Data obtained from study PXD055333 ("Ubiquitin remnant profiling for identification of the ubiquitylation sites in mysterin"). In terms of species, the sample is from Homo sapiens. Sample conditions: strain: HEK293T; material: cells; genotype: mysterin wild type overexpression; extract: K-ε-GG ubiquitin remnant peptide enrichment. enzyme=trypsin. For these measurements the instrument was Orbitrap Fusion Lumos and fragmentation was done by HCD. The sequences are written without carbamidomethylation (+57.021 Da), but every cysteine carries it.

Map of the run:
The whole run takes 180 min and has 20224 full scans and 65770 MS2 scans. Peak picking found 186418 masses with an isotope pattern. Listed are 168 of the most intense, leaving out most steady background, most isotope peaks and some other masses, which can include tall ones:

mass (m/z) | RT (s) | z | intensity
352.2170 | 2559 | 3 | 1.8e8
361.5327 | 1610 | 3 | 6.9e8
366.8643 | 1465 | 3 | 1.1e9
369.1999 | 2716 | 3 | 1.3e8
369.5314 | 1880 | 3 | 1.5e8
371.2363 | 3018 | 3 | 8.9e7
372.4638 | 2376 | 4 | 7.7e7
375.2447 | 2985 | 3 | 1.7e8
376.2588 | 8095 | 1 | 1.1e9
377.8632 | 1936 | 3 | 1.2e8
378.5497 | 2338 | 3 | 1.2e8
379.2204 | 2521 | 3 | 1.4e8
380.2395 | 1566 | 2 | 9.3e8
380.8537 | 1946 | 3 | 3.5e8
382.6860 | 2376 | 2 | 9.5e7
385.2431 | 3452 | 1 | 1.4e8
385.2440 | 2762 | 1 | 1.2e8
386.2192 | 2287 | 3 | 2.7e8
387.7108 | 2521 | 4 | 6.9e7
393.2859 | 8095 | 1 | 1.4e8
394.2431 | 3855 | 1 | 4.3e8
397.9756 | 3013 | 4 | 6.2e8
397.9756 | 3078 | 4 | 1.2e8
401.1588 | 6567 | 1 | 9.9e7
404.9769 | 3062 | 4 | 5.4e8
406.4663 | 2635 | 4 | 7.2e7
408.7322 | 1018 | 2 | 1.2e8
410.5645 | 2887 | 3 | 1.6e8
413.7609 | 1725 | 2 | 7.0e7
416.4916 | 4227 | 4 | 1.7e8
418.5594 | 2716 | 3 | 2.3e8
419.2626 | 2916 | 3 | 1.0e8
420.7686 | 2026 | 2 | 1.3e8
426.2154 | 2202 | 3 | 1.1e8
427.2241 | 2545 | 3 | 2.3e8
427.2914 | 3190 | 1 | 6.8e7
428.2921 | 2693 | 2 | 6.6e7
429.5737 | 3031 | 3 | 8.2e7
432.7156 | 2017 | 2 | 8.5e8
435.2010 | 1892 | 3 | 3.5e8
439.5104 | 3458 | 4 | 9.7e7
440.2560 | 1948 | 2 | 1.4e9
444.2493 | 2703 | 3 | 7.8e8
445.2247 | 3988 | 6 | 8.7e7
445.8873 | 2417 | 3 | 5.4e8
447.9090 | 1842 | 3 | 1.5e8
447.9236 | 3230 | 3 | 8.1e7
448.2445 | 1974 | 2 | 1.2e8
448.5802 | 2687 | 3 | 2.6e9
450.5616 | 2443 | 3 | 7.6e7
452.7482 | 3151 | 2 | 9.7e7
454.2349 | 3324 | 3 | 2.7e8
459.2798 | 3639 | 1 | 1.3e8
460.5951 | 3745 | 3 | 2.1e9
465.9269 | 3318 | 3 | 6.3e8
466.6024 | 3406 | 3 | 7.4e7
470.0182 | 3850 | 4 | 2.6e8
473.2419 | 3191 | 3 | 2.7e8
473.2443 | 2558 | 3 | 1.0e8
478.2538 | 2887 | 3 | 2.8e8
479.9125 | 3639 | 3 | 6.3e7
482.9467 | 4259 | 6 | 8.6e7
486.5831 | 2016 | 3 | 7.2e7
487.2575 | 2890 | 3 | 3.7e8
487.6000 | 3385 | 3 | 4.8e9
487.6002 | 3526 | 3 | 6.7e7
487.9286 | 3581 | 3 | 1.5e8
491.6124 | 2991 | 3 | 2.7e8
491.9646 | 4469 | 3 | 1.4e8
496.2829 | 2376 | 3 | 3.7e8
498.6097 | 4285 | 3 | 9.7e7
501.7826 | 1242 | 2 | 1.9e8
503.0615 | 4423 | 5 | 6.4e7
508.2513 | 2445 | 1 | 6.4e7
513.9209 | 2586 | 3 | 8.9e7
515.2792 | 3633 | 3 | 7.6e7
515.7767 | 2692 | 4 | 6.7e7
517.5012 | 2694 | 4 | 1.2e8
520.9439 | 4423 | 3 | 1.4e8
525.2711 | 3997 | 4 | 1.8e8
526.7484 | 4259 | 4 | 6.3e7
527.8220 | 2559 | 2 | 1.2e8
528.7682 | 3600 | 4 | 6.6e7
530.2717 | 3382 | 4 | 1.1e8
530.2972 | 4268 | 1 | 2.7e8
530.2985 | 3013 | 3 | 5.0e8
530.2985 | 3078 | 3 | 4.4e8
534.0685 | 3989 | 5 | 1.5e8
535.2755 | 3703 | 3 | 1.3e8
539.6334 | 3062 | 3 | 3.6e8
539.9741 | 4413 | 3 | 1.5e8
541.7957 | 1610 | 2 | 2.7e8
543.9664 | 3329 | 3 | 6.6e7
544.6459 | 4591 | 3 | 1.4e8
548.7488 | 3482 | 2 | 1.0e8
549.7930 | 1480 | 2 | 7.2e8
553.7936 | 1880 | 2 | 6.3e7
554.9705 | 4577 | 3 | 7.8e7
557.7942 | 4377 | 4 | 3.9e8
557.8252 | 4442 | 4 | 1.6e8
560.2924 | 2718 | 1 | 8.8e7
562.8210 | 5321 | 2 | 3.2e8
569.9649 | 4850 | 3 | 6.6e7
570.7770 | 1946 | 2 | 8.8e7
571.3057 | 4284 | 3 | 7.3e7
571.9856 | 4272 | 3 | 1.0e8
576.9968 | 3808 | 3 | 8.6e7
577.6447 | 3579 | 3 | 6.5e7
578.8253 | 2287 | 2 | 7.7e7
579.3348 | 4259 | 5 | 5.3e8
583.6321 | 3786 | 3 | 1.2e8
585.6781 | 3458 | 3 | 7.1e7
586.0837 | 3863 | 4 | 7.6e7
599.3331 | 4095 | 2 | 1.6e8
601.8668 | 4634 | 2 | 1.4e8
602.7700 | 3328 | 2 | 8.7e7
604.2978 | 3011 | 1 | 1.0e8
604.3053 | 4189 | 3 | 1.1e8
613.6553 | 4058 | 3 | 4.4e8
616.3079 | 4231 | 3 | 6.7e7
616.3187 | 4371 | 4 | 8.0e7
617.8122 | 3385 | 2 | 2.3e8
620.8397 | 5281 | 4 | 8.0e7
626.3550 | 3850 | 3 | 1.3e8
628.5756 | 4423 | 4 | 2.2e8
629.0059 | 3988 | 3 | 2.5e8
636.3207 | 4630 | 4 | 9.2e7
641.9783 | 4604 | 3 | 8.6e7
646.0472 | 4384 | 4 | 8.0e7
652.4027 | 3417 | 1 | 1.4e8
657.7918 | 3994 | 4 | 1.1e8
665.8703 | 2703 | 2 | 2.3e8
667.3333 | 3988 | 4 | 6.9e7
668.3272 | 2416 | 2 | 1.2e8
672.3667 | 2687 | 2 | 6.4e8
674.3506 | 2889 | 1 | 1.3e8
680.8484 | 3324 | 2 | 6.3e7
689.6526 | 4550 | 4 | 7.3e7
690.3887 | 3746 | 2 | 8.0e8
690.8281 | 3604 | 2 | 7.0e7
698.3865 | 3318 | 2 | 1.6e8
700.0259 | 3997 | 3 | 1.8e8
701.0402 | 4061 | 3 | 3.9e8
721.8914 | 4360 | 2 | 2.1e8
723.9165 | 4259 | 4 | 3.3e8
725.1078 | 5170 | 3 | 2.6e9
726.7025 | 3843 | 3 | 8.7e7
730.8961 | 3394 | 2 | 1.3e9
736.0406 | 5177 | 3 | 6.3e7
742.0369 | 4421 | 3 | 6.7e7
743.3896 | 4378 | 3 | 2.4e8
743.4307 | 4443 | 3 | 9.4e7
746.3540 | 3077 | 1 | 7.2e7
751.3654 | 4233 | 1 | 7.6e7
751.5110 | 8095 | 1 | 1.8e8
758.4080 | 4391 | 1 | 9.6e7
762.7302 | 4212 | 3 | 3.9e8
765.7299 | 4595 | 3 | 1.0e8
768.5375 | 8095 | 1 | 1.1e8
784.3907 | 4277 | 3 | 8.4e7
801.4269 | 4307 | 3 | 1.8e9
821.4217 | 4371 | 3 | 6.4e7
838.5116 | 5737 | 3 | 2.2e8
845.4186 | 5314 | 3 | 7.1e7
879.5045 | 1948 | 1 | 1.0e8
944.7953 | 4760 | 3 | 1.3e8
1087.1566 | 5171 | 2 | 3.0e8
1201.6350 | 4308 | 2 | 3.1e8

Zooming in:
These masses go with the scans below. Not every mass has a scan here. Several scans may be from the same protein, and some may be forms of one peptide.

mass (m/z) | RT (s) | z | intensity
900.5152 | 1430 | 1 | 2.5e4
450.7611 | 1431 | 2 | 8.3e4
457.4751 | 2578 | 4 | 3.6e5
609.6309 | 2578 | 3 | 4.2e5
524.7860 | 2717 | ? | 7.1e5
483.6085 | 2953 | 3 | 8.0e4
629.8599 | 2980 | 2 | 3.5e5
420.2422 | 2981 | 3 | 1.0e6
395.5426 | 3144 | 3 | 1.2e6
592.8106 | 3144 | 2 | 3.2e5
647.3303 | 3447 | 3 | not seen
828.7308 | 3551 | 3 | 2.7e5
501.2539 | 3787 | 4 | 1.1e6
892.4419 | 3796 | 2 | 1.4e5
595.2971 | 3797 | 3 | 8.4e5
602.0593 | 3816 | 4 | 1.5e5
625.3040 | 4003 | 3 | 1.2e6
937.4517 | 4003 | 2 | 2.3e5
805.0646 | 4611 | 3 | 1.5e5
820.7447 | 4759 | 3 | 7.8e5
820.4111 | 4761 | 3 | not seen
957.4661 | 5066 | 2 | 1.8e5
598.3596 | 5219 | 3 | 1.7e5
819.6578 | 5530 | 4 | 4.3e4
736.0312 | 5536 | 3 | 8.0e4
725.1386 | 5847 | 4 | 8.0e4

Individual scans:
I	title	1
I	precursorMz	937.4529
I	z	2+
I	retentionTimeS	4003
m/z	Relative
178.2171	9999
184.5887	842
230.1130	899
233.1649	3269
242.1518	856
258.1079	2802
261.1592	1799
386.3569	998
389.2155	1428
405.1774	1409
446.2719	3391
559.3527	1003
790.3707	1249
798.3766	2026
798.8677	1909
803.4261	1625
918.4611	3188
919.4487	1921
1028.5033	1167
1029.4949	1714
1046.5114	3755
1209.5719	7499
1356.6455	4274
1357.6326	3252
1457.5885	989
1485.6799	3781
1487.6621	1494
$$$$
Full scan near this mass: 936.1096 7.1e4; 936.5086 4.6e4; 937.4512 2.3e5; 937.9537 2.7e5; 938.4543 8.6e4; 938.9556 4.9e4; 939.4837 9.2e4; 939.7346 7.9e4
Labelled peaks: y3+ +GK(+114.04)K (446.2719) | y4+ +L (559.3527) | y6+ +DE (803.4261) | y7+ +D (918.4611) | y8+ +Q (1046.5114) | y9+ +Y (1209.5719) | y10+ +F (1356.6455) | b2+ +FL (261.1592) | b3+ +Q (389.2155) | y8-H2O+ (1028.5033) | y8-NH3+ (1029.4949) | y12-H2O++ (798.3766) | y12-NH3++ (798.8677) | a2+ (233.1649) | int. QE-CO (230.1130) | int. LQ (242.1518) | int. QE (258.1079) | int. QEF (405.1774)
Candidates:
  FLQEFYQDDELGK(+114.04)K (99%)
Protein: DNA replication licensing factor MCM7 (MCM7, P33993)

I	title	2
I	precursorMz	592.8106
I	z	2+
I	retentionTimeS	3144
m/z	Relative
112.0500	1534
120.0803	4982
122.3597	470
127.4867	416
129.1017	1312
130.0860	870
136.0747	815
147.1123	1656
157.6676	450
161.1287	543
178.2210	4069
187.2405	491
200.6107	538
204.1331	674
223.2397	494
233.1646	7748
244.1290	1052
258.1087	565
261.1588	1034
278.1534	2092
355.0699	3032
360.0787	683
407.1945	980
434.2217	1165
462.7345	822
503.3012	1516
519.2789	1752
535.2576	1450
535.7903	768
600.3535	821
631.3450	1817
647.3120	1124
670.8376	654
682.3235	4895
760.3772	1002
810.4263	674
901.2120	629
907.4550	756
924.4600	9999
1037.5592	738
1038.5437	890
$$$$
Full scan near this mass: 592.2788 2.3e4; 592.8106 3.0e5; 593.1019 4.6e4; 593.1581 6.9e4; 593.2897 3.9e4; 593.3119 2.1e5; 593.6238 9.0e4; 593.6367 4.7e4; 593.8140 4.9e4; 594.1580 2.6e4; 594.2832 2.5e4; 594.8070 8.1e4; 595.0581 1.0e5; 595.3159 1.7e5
Labelled peaks: y1+ +K (147.1123) | y2+ +M (278.1534) | y3+ +E (407.1945) | y4+ +Q (535.2576) | y5+ +F (682.3235) | y6+ +K(+114.04) (924.4600) | y6++ (462.7345) | y7+ +I (1037.5592) | y7++ (519.2789) | b2+ +FI (261.1588) | b3+ +K(+114.04) (503.3012) | b6+ +FQE (907.4550) | y1-H2O+ (129.1017) | y1-NH3+ (130.0860) | a2+ (233.1646) | int. QE (258.1087) | int. K(+114.04)FQE (647.3120) | immonium F (120.0803)
Candidates:
  FIK(+114.04)FQEMK (99%)
Protein: DNA replication licensing factor MCM7 (MCM7, P33993)

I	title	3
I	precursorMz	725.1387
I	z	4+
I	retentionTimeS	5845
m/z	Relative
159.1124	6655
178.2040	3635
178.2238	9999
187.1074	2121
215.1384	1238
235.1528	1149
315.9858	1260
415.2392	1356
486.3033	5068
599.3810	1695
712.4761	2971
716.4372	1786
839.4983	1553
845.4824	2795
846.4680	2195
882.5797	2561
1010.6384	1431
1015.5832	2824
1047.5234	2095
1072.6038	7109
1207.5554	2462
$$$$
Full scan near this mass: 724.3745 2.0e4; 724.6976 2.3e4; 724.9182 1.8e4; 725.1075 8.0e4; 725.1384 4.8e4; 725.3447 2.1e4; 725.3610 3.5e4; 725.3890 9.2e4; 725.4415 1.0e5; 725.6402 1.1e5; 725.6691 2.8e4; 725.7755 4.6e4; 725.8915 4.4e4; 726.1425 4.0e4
Labelled peaks: y5+ (716.4372) | y6+ +E (845.4824) | y8+ +GL (1015.5832) | y9+ +G (1072.6038) | b2+ +SV (187.1074) | a2+ (159.1124) | int. IGLM (415.2392)
Candidates:
  SVIGLMDIKPVDWEEIGGLEDVK(+114.04)LK (55%)
  something else (45%)
Protein: ATPase family gene 2 protein homolog B (AFG2B, Q9BVQ7), if the peptide is right

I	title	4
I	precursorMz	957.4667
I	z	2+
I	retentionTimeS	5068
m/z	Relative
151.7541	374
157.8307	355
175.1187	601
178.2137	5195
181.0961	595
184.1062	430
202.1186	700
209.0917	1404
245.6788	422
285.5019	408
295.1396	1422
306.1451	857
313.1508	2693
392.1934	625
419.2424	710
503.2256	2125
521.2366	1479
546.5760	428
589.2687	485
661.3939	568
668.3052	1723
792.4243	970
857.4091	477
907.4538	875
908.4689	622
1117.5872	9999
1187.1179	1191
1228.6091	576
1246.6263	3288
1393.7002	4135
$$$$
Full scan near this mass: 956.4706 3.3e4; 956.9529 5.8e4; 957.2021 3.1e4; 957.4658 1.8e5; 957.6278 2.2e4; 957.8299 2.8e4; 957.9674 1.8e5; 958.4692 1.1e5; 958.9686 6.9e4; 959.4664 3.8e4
Labelled peaks: y1+ +R (175.1187) | y3+ +LM (419.2424) | y5+ +MK(+114.04) (792.4243) | y6+ +D (907.4538) | y8+ +PL (1117.5872) | y9+ +E (1246.6263) | y10+ +F (1393.7002) | b2+ +(-17.03)-QP (209.0917) | b3+ +P (306.1451) | b5+ +SQ (521.2366) | b6+ +F (668.3052) | y9-H2O+ (1228.6091) | b5-H2O+ (503.2256) | a2+ (181.0961) | int. PSQ-H2O (295.1396) | int. PSQ (313.1508)
Candidates:
  (-17.03)-QPPSQFEPLDMK(+114.04)LMR (99%)
Protein: DNA replication licensing factor MCM7 (MCM7, P33993)

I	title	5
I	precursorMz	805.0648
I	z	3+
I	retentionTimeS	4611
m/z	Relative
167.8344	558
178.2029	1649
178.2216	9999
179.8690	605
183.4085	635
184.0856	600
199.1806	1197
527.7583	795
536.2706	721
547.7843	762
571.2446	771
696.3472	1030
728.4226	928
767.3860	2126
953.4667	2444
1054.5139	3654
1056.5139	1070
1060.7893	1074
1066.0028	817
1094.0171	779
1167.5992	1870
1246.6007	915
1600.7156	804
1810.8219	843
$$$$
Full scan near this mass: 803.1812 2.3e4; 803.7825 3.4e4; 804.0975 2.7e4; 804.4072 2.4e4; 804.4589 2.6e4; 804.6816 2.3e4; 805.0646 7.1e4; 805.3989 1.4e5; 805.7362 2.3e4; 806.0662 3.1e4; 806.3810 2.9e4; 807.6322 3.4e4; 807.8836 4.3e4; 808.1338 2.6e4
Labelled peaks: y4+ (696.3472) | y5+ +A (767.3860) | y6+ +W (953.4667) | y7+ +T (1054.5139) | y7++ (527.7583) | y8+ +I (1167.5992) | y18++ (1094.0171) | b12+ (1246.6007) | a2+ (199.1806)
Candidates:
  LLGPGVNYSGCQITWAK(+114.04)FCK (85%)
  something else (15%)
Protein: Signal transducer and activator of transcription 3 (STAT3, P40763)

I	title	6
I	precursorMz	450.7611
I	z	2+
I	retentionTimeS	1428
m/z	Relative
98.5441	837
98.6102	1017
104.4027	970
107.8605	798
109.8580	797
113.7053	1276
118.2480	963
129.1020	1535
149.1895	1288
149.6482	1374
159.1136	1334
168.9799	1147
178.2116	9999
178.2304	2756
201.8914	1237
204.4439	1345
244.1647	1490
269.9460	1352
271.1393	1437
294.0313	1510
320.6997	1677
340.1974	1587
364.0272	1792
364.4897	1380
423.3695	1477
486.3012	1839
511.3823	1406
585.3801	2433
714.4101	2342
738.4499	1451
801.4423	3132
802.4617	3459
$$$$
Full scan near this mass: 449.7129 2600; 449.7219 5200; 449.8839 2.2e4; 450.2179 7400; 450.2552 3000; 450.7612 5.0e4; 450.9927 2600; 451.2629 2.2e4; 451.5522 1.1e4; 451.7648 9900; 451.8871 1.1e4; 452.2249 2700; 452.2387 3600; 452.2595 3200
Labelled peaks: y2+ +PK (244.1647) | y3+ +K(+114.04) (486.3012) | y5+ +EV (714.4101) | y6+ +S (801.4423) | y1-H2O+ (129.1020) | a2+ (159.1136)
Candidates:
  VSEVK(+114.04)PK (98%)
Protein: DNA replication licensing factor MCM7 (MCM7, P33993)

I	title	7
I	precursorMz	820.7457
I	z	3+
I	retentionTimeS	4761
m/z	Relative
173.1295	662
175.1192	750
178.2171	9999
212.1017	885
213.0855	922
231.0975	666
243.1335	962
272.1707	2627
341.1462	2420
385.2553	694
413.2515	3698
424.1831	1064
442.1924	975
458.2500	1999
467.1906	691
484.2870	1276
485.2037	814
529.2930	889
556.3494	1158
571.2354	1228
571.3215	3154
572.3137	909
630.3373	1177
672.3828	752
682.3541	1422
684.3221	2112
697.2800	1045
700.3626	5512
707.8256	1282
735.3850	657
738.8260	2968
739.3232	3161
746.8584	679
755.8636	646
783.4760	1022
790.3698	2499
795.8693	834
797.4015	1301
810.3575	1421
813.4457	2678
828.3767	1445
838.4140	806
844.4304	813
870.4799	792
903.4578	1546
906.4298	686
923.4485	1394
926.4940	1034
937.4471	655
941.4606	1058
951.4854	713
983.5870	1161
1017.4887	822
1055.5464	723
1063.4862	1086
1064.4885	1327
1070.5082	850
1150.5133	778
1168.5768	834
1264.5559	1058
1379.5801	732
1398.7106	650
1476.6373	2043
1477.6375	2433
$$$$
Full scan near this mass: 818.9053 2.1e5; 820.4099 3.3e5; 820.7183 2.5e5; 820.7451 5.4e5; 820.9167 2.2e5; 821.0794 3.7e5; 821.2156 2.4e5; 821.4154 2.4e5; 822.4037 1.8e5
Labelled peaks: y1+ +R (175.1192) | y2+ +P (272.1707) | y3+ +W (458.2500) | y4+ +A (529.2930) | y5+ +T (630.3373) | y6+ +C (790.3698) | y7+ +L (903.4578) | y8+ +C (1063.4862) | y9+ +S (1150.5133) | y11+ +GG (1264.5559) | y12+ +D (1379.5801) | y13+ +P (1476.6373) | y13++ (738.8260) | b7+ (783.4760) | b9+ +SL (983.5870) | b17-H2O++ (906.4298) | int. AVK(+114.04) (413.2515) | int. K(+114.04)ISL (556.3494) | y13++ iso1 (739.3232) | y8+ iso1 (1064.4885) | y13+ iso1 (1477.6375)
Candidates:
  LGSAVK(+114.04)ISLPDGGSCLCTAWPR via the M+1 peak (98%)
Protein: ATPase family gene 2 protein homolog B (AFG2B, Q9BVQ7)

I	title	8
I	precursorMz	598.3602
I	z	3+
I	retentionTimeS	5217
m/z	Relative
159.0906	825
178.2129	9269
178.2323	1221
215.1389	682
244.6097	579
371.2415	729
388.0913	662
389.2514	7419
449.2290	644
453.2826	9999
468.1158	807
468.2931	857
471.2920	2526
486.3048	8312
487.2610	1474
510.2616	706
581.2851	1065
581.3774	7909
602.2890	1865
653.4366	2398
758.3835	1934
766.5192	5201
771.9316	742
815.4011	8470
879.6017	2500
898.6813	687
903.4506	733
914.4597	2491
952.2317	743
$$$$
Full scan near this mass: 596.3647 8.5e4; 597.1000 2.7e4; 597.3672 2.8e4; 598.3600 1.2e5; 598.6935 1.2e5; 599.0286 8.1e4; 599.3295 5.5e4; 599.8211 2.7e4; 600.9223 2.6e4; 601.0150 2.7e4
Labelled peaks: y4+ (487.2610) | y5+ +D (602.2890) | y7+ +GV (758.3835) | y8+ +G (815.4011) | y9+ +V (914.4597) | b5+ (653.4366) | b6+ +L (766.5192) | b7+ +L (879.6017) | y9-NH3++ (449.2290)
Candidates:
  K(+114.04)ALLLLLVGGVDQSPR (90%)
Protein: DNA replication licensing factor MCM7 (MCM7, P33993)

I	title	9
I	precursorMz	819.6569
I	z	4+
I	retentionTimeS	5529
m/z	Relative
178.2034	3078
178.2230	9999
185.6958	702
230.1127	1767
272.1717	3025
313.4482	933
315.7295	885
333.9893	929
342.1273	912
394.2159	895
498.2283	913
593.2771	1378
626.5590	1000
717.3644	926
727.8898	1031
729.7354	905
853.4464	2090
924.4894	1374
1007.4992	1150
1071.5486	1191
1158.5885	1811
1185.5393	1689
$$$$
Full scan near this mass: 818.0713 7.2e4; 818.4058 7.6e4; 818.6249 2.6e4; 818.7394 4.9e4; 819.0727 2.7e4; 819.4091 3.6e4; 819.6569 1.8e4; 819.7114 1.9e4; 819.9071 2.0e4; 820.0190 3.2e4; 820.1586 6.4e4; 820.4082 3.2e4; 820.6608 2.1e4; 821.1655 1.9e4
Labelled peaks: y4+ (498.2283) | y7+ +EII (853.4464) | y8+ +A (924.4894) | y9+ +F (1071.5486) | y10+ +S (1158.5885) | b2+ +TQ (230.1127)
Candidates:
  TQIQSVEPYTK(+114.04)QQLNNMSFAEIIMGYK (60%)
  something else (40%)
Protein: Signal transducer and activator of transcription 3 (STAT3, P40763), if the peptide is right

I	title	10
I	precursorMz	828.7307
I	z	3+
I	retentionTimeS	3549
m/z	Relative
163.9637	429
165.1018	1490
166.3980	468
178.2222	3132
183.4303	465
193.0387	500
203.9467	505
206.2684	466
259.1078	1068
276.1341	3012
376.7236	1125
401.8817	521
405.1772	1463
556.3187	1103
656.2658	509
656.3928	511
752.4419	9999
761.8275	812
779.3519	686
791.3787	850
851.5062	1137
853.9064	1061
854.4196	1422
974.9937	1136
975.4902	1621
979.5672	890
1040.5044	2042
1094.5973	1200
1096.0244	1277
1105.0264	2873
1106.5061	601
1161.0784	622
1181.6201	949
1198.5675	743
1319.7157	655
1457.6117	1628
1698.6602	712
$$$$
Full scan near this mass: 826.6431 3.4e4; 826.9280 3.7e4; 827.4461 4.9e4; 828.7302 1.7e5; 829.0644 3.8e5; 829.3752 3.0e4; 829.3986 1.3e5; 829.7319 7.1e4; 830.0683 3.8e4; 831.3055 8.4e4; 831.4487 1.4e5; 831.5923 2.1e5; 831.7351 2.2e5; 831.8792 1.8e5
Labelled peaks: y5+ (556.3187) | y7+ +PV (752.4419) | y7++ (376.7236) | y8+ +V (851.5062) | y9+ +Q (979.5672) | y10+ +D (1094.5973) | y11+ +S (1181.6201) | y15++ (853.9064) | y16++ +K(+114.04) (974.9937) | y17++ +M (1040.5044) | y18++ +E (1105.0264) | b2+ +FQ (276.1341) | b3+ +E (405.1772) | y18-H2O++ (1096.0244) | b2-NH3+ (259.1078) | y16++ iso1 (975.4902)
Candidates:
  FQEMK(+114.04)MQEHSDQVPVGNIPR (99%)
Protein: DNA replication licensing factor MCM7 (MCM7, P33993)

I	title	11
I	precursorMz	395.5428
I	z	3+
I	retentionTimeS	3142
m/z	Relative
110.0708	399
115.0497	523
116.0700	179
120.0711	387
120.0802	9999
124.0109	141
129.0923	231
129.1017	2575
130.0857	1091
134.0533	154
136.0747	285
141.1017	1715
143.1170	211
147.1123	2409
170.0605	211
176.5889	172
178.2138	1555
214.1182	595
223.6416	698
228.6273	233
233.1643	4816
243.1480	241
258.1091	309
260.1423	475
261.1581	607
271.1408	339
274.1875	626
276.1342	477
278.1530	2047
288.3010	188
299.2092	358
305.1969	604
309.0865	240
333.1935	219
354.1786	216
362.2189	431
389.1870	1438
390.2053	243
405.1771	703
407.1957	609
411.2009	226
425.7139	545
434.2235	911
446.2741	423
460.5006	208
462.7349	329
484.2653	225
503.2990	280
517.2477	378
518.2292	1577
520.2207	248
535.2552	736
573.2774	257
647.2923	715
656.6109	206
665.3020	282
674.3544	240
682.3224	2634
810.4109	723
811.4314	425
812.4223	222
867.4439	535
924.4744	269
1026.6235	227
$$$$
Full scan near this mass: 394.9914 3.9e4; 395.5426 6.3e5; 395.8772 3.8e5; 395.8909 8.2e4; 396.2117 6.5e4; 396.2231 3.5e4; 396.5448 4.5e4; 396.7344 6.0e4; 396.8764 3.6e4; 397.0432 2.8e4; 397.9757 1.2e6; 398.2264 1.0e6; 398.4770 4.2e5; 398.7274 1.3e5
Same neutral mass as scan 2, at another charge and at about the same time. The peaks in common include scan 2's b3+, y1+, y2+, y3+, y4+, y5+, y6+ and y6++.
Labelled peaks: y1+ +K (147.1123) | y2+ +M (278.1530) | y3+ +E (407.1957) | y4+ +Q (535.2552) | y5+ +F (682.3224) | y6+ +K(+114.04) (924.4744) | y6++ (462.7349) | b2+ +FI (261.1581) | b3+ +K(+114.04) (503.2990) | y1-H2O+ (129.1017) | y1-NH3+ (130.0857) | y2-H2O+ (260.1423) | y3-H2O+ (389.1870) | y4-H2O+ (517.2477) | y4-NH3+ (518.2292) | y5-NH3+ (665.3020) | b2-H2O+ (243.1480) | a2+ (233.1643) | int. QE (258.1091) | int. FQ (276.1342) | int. FQE (405.1771) | immonium F (120.0802)
Candidates:
  FIK(+114.04)FQEMK (99%)
Protein: DNA replication licensing factor MCM7 (MCM7, P33993)

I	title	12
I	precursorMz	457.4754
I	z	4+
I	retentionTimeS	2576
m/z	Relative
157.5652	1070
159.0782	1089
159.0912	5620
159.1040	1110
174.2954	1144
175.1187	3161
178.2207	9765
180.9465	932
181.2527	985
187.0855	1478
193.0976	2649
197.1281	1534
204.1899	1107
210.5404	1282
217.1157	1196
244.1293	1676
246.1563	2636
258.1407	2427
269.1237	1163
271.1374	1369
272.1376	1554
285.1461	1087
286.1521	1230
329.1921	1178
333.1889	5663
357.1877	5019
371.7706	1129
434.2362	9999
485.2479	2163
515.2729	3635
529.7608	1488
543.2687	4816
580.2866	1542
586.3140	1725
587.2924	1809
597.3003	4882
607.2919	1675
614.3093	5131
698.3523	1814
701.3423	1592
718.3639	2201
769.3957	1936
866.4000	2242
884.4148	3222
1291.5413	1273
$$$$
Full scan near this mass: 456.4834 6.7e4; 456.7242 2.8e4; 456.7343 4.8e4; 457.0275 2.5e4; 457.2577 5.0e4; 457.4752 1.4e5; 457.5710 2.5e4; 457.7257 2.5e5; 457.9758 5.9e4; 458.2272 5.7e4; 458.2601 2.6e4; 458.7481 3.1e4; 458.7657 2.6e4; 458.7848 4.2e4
Labelled peaks: y1+ +R (175.1187) | y2+ +A (246.1563) | y3+ +S (333.1889) | y4+ +T (434.2362) | y5+ +Y (597.3003) | y6+ +T (698.3523) | y7+ +A (769.3957) | y8+ +D (884.4148) | y10++ +SK(+114.04) (607.2919) | b2+ +RE (286.1521) | b3+ +A (357.1877) | b4+ +W (543.2687) | b4++ (272.1376) | b5+ +A (614.3093) | b6+ +S (701.3423) | b8++ +K(+114.04)D (529.7608) | y8-H2O+ (866.4000) | b2-NH3+ (269.1237) | a3+ (329.1921) | a4+ (515.2729) | a5+ (586.3140) | int. AS (159.0782) | int. WASK(+114.04) (587.2924) | immonium W (159.0912)
Candidates:
  REAWASK(+114.04)DATYTSAR (99%)
Protein: DNA replication licensing factor MCM7 (MCM7, P33993)

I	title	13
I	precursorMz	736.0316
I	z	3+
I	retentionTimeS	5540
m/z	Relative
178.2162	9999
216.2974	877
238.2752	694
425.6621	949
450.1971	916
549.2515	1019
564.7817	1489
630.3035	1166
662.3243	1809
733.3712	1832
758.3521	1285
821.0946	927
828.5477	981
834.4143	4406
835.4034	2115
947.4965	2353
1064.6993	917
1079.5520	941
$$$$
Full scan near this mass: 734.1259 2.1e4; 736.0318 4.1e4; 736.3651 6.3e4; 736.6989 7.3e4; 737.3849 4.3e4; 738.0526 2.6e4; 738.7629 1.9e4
Labelled peaks: y4+ (549.2515) | y5+ +L (662.3243) | y6+ +A (733.3712) | y7+ +T (834.4143) | y8+ +L (947.4965) | b4+ (630.3035) | b5+ +Q (758.3521) | b8++ +LEQ (564.7817)
Candidates:
  QK(+114.04)MQQLEQMLTALDQMR (99%)
Protein: Signal transducer and activator of transcription 3 (STAT3, P40763)

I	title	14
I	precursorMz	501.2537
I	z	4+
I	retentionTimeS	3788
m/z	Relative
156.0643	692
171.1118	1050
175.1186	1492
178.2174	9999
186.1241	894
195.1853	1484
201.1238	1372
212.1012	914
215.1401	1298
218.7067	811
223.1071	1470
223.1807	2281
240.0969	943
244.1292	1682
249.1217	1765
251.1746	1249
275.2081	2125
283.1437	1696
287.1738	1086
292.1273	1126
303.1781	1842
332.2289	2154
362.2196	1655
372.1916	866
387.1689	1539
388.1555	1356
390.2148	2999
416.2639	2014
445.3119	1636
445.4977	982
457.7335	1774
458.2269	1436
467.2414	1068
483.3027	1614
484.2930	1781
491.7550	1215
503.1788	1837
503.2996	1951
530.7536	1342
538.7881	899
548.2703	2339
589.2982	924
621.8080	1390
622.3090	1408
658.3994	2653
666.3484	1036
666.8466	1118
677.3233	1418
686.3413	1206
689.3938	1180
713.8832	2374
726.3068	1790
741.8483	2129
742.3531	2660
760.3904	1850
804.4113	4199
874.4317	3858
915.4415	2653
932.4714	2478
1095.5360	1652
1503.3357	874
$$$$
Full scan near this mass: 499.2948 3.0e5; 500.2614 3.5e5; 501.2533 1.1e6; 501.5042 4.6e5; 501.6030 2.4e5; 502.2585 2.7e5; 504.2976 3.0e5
Labelled peaks: y2+ +KK (275.2081) | y3+ +G (332.2289) | y4+ +L (445.3119) | y7+ +DDE (804.4113) | y8+ +Q (932.4714) | y9+ +Y (1095.5360) | y9++ (548.2703) | y10++ +F (621.8080) | b2+ +K(+114.04)F (390.2148) | b3+ +L (503.2996) | y8-NH3+ (915.4415) | y8-H2O++ (457.7335) | y8-NH3++ (458.2269) | y11-H2O++ (677.3233) | y12-NH3++ (741.8483) | b5-NH3++ (372.1916) | a2+ (362.2196) | y10++ iso1 (622.3090) | y12-NH3++ iso1 (742.3531)
Candidates:
  K(+114.04)FLQEFYQDDELGKK (99%)
Protein: DNA replication licensing factor MCM7 (MCM7, P33993)

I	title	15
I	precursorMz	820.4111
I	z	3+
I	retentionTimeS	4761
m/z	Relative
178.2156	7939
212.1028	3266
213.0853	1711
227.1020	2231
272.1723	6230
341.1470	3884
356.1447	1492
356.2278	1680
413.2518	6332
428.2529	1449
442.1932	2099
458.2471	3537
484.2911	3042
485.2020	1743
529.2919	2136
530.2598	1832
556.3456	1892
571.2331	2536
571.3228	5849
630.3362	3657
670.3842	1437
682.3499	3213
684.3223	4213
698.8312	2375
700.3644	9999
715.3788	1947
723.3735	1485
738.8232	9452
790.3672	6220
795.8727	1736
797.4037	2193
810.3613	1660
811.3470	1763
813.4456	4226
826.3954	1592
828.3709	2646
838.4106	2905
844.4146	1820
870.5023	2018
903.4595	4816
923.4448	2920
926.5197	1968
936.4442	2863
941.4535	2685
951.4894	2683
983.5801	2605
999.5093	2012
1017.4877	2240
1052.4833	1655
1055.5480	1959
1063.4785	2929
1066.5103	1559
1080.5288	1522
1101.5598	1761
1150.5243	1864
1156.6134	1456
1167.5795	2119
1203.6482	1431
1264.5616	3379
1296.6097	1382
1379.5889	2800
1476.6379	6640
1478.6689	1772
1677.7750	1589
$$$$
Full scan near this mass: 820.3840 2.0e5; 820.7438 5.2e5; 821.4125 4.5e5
Labelled peaks: y2+ +PR (272.1723) | y3+ +W (458.2471) | y4+ +A (529.2919) | y5+ +T (630.3362) | y6+ +C (790.3672) | y7+ +L (903.4595) | y8+ +C (1063.4785) | y9+ +S (1150.5243) | y11+ +GG (1264.5616) | y12+ +D (1379.5889) | y13+ +P (1476.6379) | y13++ (738.8232) | y19++ (1101.5598) | b5+ (428.2529) | b6+ +K(+114.04) (670.3842) | b8+ +IS (870.5023) | b9+ +L (983.5801) | int. AVK(+114.04) (413.2518) | int. K(+114.04)ISL (556.3456)
Candidates:
  LGSAVK(+114.04)ISLPDGGSCLCTAWPR (99%)
Protein: ATPase family gene 2 protein homolog B (AFG2B, Q9BVQ7)

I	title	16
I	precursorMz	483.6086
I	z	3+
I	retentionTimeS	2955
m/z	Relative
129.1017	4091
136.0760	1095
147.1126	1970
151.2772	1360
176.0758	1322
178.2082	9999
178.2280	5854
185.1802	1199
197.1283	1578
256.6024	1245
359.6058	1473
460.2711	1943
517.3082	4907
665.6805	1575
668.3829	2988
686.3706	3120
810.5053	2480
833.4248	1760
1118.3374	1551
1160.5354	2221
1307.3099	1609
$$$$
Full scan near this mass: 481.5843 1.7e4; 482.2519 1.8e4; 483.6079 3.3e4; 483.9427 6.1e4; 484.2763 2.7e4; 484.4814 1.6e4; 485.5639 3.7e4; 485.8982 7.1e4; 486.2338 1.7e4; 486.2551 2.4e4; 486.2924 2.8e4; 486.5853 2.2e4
Labelled peaks: y1+ +K (147.1126) | y3+ +K(+114.04)Q (517.3082) | b6+ (686.3706) | b7+ +F (833.4248) | y1-H2O+ (129.1017)
Candidates:
  KLITDDFVK(+114.04)QK (90%)
Protein: Melanoma-associated antigen D4 (MAGED4, Q96JG8)

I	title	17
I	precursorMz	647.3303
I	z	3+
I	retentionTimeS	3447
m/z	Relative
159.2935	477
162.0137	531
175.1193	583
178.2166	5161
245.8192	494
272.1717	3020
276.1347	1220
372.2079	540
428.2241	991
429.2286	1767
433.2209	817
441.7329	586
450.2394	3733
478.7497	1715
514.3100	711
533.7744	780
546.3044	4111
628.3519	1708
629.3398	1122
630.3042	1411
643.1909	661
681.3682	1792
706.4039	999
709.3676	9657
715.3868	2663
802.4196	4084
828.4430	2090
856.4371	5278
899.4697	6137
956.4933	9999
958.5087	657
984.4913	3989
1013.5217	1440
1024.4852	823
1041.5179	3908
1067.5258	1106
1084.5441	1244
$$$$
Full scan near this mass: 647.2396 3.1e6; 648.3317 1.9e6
Labelled peaks: y1+ +R (175.1193) | y2+ +P (272.1717) | y3+ +K(+114.04) (514.3100) | y4+ +N (628.3519) | y5+ +S (715.3868) | y6+ +S (802.4196) | y7+ +P (899.4697) | y7++ (450.2394) | y8+ +G (956.4933) | y8++ (478.7497) | y9+ +Q (1084.5441) | b3+ +RFE (433.2209) | b4+ +L (546.3044) | b5+ +Y (709.3676) | b6+ +F (856.4371) | b7+ +Q (984.4913) | b8+ +G (1041.5179) | y9-NH3+ (1067.5258) | y9-H2O++ (533.7744) | b8-NH3+ (1024.4852) | a5+ (681.3682) | a6+ (828.4430) | a8+ (1013.5217) | int. FQ (276.1347)
Candidates:
  RFELYFQGPSSNK(+114.04)PR (99%)
Protein: DNA replication licensing factor MCM7 (MCM7, P33993)

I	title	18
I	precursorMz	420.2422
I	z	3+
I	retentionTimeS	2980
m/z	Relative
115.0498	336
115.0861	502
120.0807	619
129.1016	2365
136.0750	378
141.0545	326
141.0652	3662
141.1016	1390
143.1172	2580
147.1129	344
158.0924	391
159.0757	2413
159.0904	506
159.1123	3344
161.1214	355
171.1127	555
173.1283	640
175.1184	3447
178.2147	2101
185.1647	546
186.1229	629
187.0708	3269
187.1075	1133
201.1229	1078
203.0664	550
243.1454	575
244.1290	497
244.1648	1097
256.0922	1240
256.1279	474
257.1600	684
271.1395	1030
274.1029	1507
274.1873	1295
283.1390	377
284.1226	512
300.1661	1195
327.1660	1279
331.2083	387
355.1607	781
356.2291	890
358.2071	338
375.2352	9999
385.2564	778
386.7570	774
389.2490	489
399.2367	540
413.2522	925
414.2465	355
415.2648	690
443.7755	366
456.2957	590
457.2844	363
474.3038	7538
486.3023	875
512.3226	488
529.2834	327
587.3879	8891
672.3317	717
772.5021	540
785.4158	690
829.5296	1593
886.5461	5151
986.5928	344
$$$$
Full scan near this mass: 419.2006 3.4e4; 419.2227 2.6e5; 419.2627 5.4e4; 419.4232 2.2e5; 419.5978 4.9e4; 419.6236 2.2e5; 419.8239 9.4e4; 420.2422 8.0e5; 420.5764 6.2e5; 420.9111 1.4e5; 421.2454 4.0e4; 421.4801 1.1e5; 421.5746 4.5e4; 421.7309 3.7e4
Labelled peaks: y1+ +R (175.1184) | y2+ +V (274.1873) | y3+ +T (375.2352) | y4+ +V (474.3038) | y5+ +L (587.3879) | y6+ +K(+114.04) (829.5296) | y6++ (415.2648) | y7+ +G (886.5461) | y7++ (443.7755) | b2+ +AD (187.0708) | b3+ +S (274.1029) | b6+ +VGK(+114.04) (672.3317) | b7+ +L (785.4158) | y1-NH3+ (158.0924) | y2-NH3+ (257.1600) | y3-NH3+ (358.2071) | y4-H2O+ (456.2957) | b3-H2O+ (256.0922) | b4-H2O+ (355.1607) | a2+ (159.0757) | int. SV-CO (159.1123) | int. VT-CO (173.1283) | int. SV (187.1075) | int. VT (201.1229) | int. DS (203.0664) | int. SVG (244.1290) | int. GK(+114.04) (300.1661) | int. K(+114.04)L (356.2291) | int. VGK(+114.04) (399.2367) | int. GK(+114.04)L (413.2522) | int. VGK(+114.04)L (512.3226)
Candidates:
  ADSVGK(+114.04)LVTVR (99%)
Protein: DNA replication licensing factor MCM7 (MCM7, P33993)

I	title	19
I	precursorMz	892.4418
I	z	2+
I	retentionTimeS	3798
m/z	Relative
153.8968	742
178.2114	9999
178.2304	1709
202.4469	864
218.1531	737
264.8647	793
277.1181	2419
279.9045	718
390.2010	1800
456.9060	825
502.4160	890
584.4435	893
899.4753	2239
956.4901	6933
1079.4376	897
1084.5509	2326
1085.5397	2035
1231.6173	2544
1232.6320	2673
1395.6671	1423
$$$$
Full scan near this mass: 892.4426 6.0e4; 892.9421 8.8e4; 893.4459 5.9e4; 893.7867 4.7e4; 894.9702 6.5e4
Relative to scan 17, the neutral mass is about 156.10 Da lighter. The peaks in common include that scan's y7+, y8+ and y9+. Shifted by that mass: scan 17's b3+ to 277.1181 (b2+ here), b4+ to 390.2010 (b3+ here).
Labelled peaks: y7+ (899.4753) | y8+ +G (956.4901) | y9+ +Q (1084.5509) | y10+ +F (1231.6173) | b2+ +FE (277.1181) | b3+ +L (390.2010)
Candidates:
  FELYFQGPSSNK(+114.04)PR (90%)
Protein: DNA replication licensing factor MCM7 (MCM7, P33993)

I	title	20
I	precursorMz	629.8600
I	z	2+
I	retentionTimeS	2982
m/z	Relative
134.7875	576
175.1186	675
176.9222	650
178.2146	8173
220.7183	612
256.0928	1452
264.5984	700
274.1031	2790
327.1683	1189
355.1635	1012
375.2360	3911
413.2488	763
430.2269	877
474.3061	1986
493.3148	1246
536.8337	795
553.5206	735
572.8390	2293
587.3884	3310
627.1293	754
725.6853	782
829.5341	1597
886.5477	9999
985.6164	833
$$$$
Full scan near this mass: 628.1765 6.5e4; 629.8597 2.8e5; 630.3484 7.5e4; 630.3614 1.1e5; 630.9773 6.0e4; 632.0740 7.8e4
Same neutral mass as scan 18, at another charge and at about the same time. The peaks in common include scan 18's b3+, y1+, y3+, y4+, y5+, y6+ and y7+.
Labelled peaks: y1+ +R (175.1186) | y3+ +TV (375.2360) | y4+ +V (474.3061) | y5+ +L (587.3884) | y6+ +K(+114.04) (829.5341) | y7+ +G (886.5477) | y8+ +V (985.6164) | y8++ (493.3148) | y9++ +S (536.8337) | b3+ +ADS (274.1031) | b3-H2O+ (256.0928) | b4-H2O+ (355.1635) | int. GK(+114.04)L (413.2488)
Candidates:
  ADSVGK(+114.04)LVTVR (99%)
Protein: DNA replication licensing factor MCM7 (MCM7, P33993)

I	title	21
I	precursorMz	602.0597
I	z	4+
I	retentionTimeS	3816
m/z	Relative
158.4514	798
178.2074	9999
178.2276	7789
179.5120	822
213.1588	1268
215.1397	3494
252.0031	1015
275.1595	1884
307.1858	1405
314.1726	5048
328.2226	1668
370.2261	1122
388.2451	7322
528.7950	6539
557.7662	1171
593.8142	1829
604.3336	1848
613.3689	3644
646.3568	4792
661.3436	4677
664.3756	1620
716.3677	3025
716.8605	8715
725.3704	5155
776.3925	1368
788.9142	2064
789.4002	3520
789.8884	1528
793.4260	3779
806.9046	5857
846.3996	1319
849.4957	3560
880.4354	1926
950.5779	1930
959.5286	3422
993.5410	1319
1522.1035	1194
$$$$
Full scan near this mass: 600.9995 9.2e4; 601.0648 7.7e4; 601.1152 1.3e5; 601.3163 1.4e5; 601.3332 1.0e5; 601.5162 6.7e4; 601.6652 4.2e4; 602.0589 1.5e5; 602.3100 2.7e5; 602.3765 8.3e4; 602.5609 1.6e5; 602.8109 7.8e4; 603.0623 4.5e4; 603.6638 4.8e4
Labelled peaks: y4+ (664.3756) | y6+ +GK (849.4957) | y10++ (661.3436) | y11++ +Q (725.3704) | y12++ +Y (806.9046) | y13++ +F (880.4354) | b5+ (646.3568) | b6+ +F (793.4260) | y11-H2O++ (716.3677) | y11-NH3++ (716.8605) | b6-NH3+ (776.3925)
Candidates:
  KFLQEFYQDDELGKK(+114.04)QFK (70%)
  KFLQEFYQDDELGKKQFK(+114.04) (15%)
  KFLQEFYQDDELGK(+114.04)KQFK (5%)
Protein: DNA replication licensing factor MCM7 (MCM7, P33993)

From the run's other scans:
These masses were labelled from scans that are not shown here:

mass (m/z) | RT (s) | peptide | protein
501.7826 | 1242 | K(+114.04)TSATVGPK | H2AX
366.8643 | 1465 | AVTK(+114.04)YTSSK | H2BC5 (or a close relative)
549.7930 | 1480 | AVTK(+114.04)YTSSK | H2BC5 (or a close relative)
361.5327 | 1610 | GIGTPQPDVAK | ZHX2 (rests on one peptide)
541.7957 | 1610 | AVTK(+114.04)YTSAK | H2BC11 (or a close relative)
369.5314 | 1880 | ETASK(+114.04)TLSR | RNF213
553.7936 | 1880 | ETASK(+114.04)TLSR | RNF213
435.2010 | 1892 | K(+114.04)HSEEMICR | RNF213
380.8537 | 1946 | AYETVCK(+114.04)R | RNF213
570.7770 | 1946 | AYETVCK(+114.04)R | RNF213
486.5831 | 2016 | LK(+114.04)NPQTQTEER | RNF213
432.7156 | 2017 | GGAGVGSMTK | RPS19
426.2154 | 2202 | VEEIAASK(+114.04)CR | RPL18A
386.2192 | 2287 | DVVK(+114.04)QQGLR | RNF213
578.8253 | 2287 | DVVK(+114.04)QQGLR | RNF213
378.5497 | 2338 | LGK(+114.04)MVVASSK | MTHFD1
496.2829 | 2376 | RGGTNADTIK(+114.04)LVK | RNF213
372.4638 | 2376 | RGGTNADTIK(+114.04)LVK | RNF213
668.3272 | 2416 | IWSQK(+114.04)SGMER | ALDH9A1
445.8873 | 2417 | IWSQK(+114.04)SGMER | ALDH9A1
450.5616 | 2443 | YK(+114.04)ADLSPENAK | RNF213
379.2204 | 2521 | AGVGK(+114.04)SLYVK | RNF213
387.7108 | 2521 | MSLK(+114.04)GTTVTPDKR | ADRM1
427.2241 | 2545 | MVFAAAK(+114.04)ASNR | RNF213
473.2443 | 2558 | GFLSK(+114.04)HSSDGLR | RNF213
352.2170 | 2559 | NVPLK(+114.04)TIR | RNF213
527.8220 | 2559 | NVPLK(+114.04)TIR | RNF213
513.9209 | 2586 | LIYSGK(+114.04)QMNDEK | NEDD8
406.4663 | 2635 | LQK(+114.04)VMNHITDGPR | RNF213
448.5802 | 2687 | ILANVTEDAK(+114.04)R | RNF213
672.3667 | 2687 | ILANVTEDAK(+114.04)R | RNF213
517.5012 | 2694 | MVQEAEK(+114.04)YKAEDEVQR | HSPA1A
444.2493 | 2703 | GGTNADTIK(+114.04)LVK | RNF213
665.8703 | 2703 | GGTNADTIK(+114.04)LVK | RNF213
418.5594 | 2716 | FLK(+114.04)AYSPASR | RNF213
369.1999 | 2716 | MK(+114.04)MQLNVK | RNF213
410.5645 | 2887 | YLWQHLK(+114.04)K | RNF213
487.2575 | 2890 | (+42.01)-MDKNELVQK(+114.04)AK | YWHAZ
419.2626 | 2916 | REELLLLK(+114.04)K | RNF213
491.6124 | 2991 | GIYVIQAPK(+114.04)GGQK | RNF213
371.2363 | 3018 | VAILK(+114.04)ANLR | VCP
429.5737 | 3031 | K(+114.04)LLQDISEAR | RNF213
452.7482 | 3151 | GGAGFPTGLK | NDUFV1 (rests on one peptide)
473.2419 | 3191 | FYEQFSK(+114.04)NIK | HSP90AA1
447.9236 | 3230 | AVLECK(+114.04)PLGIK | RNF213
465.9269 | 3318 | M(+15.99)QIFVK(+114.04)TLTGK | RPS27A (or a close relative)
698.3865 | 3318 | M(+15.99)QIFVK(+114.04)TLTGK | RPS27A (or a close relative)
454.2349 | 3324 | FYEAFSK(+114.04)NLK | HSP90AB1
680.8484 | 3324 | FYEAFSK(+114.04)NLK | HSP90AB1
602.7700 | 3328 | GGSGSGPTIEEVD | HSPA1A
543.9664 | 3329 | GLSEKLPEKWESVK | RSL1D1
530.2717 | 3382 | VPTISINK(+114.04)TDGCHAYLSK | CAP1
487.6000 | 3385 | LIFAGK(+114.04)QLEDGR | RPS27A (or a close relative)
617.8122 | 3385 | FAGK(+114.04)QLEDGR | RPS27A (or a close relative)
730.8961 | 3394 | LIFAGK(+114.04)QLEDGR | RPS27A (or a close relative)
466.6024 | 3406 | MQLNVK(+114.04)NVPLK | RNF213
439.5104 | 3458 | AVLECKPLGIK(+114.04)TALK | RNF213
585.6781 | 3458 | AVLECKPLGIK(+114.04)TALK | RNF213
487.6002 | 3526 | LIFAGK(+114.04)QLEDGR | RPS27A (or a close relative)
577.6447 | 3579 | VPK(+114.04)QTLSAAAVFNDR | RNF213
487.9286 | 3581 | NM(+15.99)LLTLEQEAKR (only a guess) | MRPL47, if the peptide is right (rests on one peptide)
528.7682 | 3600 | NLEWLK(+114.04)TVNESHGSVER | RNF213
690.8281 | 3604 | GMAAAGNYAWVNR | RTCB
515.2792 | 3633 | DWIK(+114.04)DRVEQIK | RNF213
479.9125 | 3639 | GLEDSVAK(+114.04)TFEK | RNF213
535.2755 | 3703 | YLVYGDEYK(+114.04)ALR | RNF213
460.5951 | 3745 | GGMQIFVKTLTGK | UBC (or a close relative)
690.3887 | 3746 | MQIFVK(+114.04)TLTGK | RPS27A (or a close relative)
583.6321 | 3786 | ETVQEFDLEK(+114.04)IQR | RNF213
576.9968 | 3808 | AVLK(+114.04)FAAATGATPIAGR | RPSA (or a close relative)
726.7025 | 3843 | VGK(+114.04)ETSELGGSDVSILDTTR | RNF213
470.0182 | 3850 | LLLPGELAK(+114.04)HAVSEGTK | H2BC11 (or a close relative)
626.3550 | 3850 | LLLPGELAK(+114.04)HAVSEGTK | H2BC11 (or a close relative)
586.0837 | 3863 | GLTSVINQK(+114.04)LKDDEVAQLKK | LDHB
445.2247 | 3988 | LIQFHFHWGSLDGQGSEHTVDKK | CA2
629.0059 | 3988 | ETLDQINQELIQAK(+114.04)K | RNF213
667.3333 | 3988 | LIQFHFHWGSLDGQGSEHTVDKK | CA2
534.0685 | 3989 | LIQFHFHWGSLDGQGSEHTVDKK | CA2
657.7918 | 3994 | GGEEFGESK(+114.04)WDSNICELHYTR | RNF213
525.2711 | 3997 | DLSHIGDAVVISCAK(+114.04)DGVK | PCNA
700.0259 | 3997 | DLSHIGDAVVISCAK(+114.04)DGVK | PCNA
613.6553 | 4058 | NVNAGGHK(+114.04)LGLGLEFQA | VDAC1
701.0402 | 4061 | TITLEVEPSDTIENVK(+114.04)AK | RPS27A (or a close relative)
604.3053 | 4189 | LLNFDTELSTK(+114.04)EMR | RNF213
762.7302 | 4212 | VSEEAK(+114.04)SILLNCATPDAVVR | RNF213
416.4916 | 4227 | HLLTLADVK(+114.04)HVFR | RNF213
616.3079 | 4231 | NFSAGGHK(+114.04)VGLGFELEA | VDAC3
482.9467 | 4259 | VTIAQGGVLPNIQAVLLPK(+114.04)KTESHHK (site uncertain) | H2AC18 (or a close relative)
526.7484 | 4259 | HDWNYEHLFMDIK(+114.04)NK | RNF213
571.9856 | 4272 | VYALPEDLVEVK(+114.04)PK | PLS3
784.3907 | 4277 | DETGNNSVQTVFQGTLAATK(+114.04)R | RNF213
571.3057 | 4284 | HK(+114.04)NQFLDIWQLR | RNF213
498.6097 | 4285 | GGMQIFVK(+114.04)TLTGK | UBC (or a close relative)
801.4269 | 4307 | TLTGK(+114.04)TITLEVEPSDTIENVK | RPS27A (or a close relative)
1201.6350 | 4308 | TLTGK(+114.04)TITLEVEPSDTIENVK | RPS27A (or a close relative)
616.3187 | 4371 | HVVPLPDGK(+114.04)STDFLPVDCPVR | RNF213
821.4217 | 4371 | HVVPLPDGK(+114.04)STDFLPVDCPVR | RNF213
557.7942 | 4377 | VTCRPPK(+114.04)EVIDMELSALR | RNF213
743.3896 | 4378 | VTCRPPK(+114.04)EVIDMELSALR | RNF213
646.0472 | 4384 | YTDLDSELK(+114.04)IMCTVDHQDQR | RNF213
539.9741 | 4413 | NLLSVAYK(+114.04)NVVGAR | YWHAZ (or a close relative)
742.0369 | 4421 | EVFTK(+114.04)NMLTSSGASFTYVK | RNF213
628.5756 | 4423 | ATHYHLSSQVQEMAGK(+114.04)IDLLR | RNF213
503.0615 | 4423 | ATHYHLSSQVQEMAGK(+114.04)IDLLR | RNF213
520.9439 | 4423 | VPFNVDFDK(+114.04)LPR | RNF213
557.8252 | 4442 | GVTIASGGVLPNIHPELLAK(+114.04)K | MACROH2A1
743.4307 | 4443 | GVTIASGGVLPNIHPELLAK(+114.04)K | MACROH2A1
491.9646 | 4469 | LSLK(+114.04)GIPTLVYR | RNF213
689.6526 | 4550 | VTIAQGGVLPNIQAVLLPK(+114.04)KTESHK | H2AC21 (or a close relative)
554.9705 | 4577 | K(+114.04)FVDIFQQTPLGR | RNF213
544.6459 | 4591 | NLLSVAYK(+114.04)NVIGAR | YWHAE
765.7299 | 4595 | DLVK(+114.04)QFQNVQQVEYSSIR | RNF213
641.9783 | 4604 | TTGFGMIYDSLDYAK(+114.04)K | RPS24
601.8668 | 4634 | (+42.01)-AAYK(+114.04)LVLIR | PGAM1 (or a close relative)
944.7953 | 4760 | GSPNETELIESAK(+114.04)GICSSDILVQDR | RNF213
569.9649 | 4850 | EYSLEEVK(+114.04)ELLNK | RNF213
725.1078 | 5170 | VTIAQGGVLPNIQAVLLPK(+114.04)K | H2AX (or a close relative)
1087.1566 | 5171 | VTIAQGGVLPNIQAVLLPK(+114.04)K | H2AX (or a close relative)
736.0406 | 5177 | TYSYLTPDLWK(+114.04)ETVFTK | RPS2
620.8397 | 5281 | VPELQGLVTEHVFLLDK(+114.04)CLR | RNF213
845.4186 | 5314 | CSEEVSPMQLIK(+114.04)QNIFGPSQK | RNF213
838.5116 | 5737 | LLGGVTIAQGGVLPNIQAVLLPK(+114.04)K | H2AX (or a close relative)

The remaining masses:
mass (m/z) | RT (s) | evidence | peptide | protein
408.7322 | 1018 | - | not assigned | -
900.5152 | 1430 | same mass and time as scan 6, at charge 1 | VSEVK(+114.04)PK | MCM7
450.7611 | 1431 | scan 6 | VSEVK(+114.04)PK | MCM7
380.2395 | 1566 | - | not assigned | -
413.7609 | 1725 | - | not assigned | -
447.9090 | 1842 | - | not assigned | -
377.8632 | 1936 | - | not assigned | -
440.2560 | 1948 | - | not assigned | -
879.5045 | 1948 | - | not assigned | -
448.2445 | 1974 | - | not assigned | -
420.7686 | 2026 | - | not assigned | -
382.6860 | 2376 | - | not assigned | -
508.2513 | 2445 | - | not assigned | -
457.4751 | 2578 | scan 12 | REAWASK(+114.04)DATYTSAR | MCM7
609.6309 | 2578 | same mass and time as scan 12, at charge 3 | REAWASK(+114.04)DATYTSAR | MCM7
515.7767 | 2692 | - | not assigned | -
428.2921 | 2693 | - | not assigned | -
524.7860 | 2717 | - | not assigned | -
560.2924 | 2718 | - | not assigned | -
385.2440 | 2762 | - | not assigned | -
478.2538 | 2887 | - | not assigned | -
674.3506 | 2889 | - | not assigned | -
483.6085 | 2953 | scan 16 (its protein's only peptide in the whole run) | KLITDDFVK(+114.04)QK | MAGED4 (rests on one peptide)
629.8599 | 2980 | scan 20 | ADSVGK(+114.04)LVTVR | MCM7
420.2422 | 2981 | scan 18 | ADSVGK(+114.04)LVTVR | MCM7
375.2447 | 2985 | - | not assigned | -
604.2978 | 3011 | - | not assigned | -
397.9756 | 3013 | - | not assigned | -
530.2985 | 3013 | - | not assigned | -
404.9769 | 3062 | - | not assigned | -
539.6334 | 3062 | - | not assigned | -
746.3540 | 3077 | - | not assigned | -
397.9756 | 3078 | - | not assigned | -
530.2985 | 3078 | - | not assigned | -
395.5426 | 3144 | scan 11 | FIK(+114.04)FQEMK | MCM7
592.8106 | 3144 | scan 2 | FIK(+114.04)FQEMK | MCM7
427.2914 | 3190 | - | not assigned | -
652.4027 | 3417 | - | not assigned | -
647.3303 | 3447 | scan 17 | RFELYFQGPSSNK(+114.04)PR | MCM7
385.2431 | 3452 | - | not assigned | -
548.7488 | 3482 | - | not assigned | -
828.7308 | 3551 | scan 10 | FQEMK(+114.04)MQEHSDQVPVGNIPR | MCM7
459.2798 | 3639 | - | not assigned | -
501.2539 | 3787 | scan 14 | K(+114.04)FLQEFYQDDELGKK | MCM7
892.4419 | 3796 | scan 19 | FELYFQGPSSNK(+114.04)PR | MCM7
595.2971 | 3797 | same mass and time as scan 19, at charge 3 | FELYFQGPSSNK(+114.04)PR | MCM7
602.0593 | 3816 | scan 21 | KFLQEFYQDDELGKK(+114.04)QFK (site uncertain) | MCM7
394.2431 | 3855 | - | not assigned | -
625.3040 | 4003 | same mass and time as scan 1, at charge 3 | FLQEFYQDDELGK(+114.04)K | MCM7
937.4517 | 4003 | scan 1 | FLQEFYQDDELGK(+114.04)K | MCM7
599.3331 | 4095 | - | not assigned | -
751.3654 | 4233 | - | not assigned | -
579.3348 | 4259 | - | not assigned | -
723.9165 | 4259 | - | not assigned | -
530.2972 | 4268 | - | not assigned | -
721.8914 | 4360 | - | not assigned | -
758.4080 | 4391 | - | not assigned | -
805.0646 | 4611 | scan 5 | LLGPGVNYSGCQITWAK(+114.04)FCK | STAT3
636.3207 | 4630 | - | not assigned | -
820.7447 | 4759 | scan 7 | LGSAVK(+114.04)ISLPDGGSCLCTAWPR via the M+1 peak | AFG2B
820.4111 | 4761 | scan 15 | LGSAVK(+114.04)ISLPDGGSCLCTAWPR | AFG2B
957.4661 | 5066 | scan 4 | (-17.03)-QPPSQFEPLDMK(+114.04)LMR | MCM7
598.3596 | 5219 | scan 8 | K(+114.04)ALLLLLVGGVDQSPR | MCM7
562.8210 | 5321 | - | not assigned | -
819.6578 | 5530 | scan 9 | TQIQSVEPYTK(+114.04)QQLNNMSFAEIIMGYK (uncertain) | STAT3, if the peptide is right
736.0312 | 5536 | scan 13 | QK(+114.04)MQQLEQMLTALDQMR | STAT3
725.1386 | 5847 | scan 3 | SVIGLMDIKPVDWEEIGGLEDVK(+114.04)LK (uncertain) | AFG2B, if the peptide is right
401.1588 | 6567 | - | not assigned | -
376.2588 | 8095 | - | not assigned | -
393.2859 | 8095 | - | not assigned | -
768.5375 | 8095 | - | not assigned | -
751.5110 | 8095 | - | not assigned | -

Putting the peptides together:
- Scans 1, 2, 4, 6, 8, 10, 11, 12, 14, 17, 18, 19, 20 and 21: 12 peptides of DNA replication licensing factor MCM7 (MCM7, P33993). These scans cover residues 15-32, 133-147, 154-164, 170-176, 229-251, 352-367, 546-560 and 590-604 of its 719 residues.
- Scans 5 and 13: 2 peptides of Signal transducer and activator of transcription 3 (STAT3, P40763). These scans cover residues 198-214 and 532-551 of its 770 residues. Scan 9 may belong here too.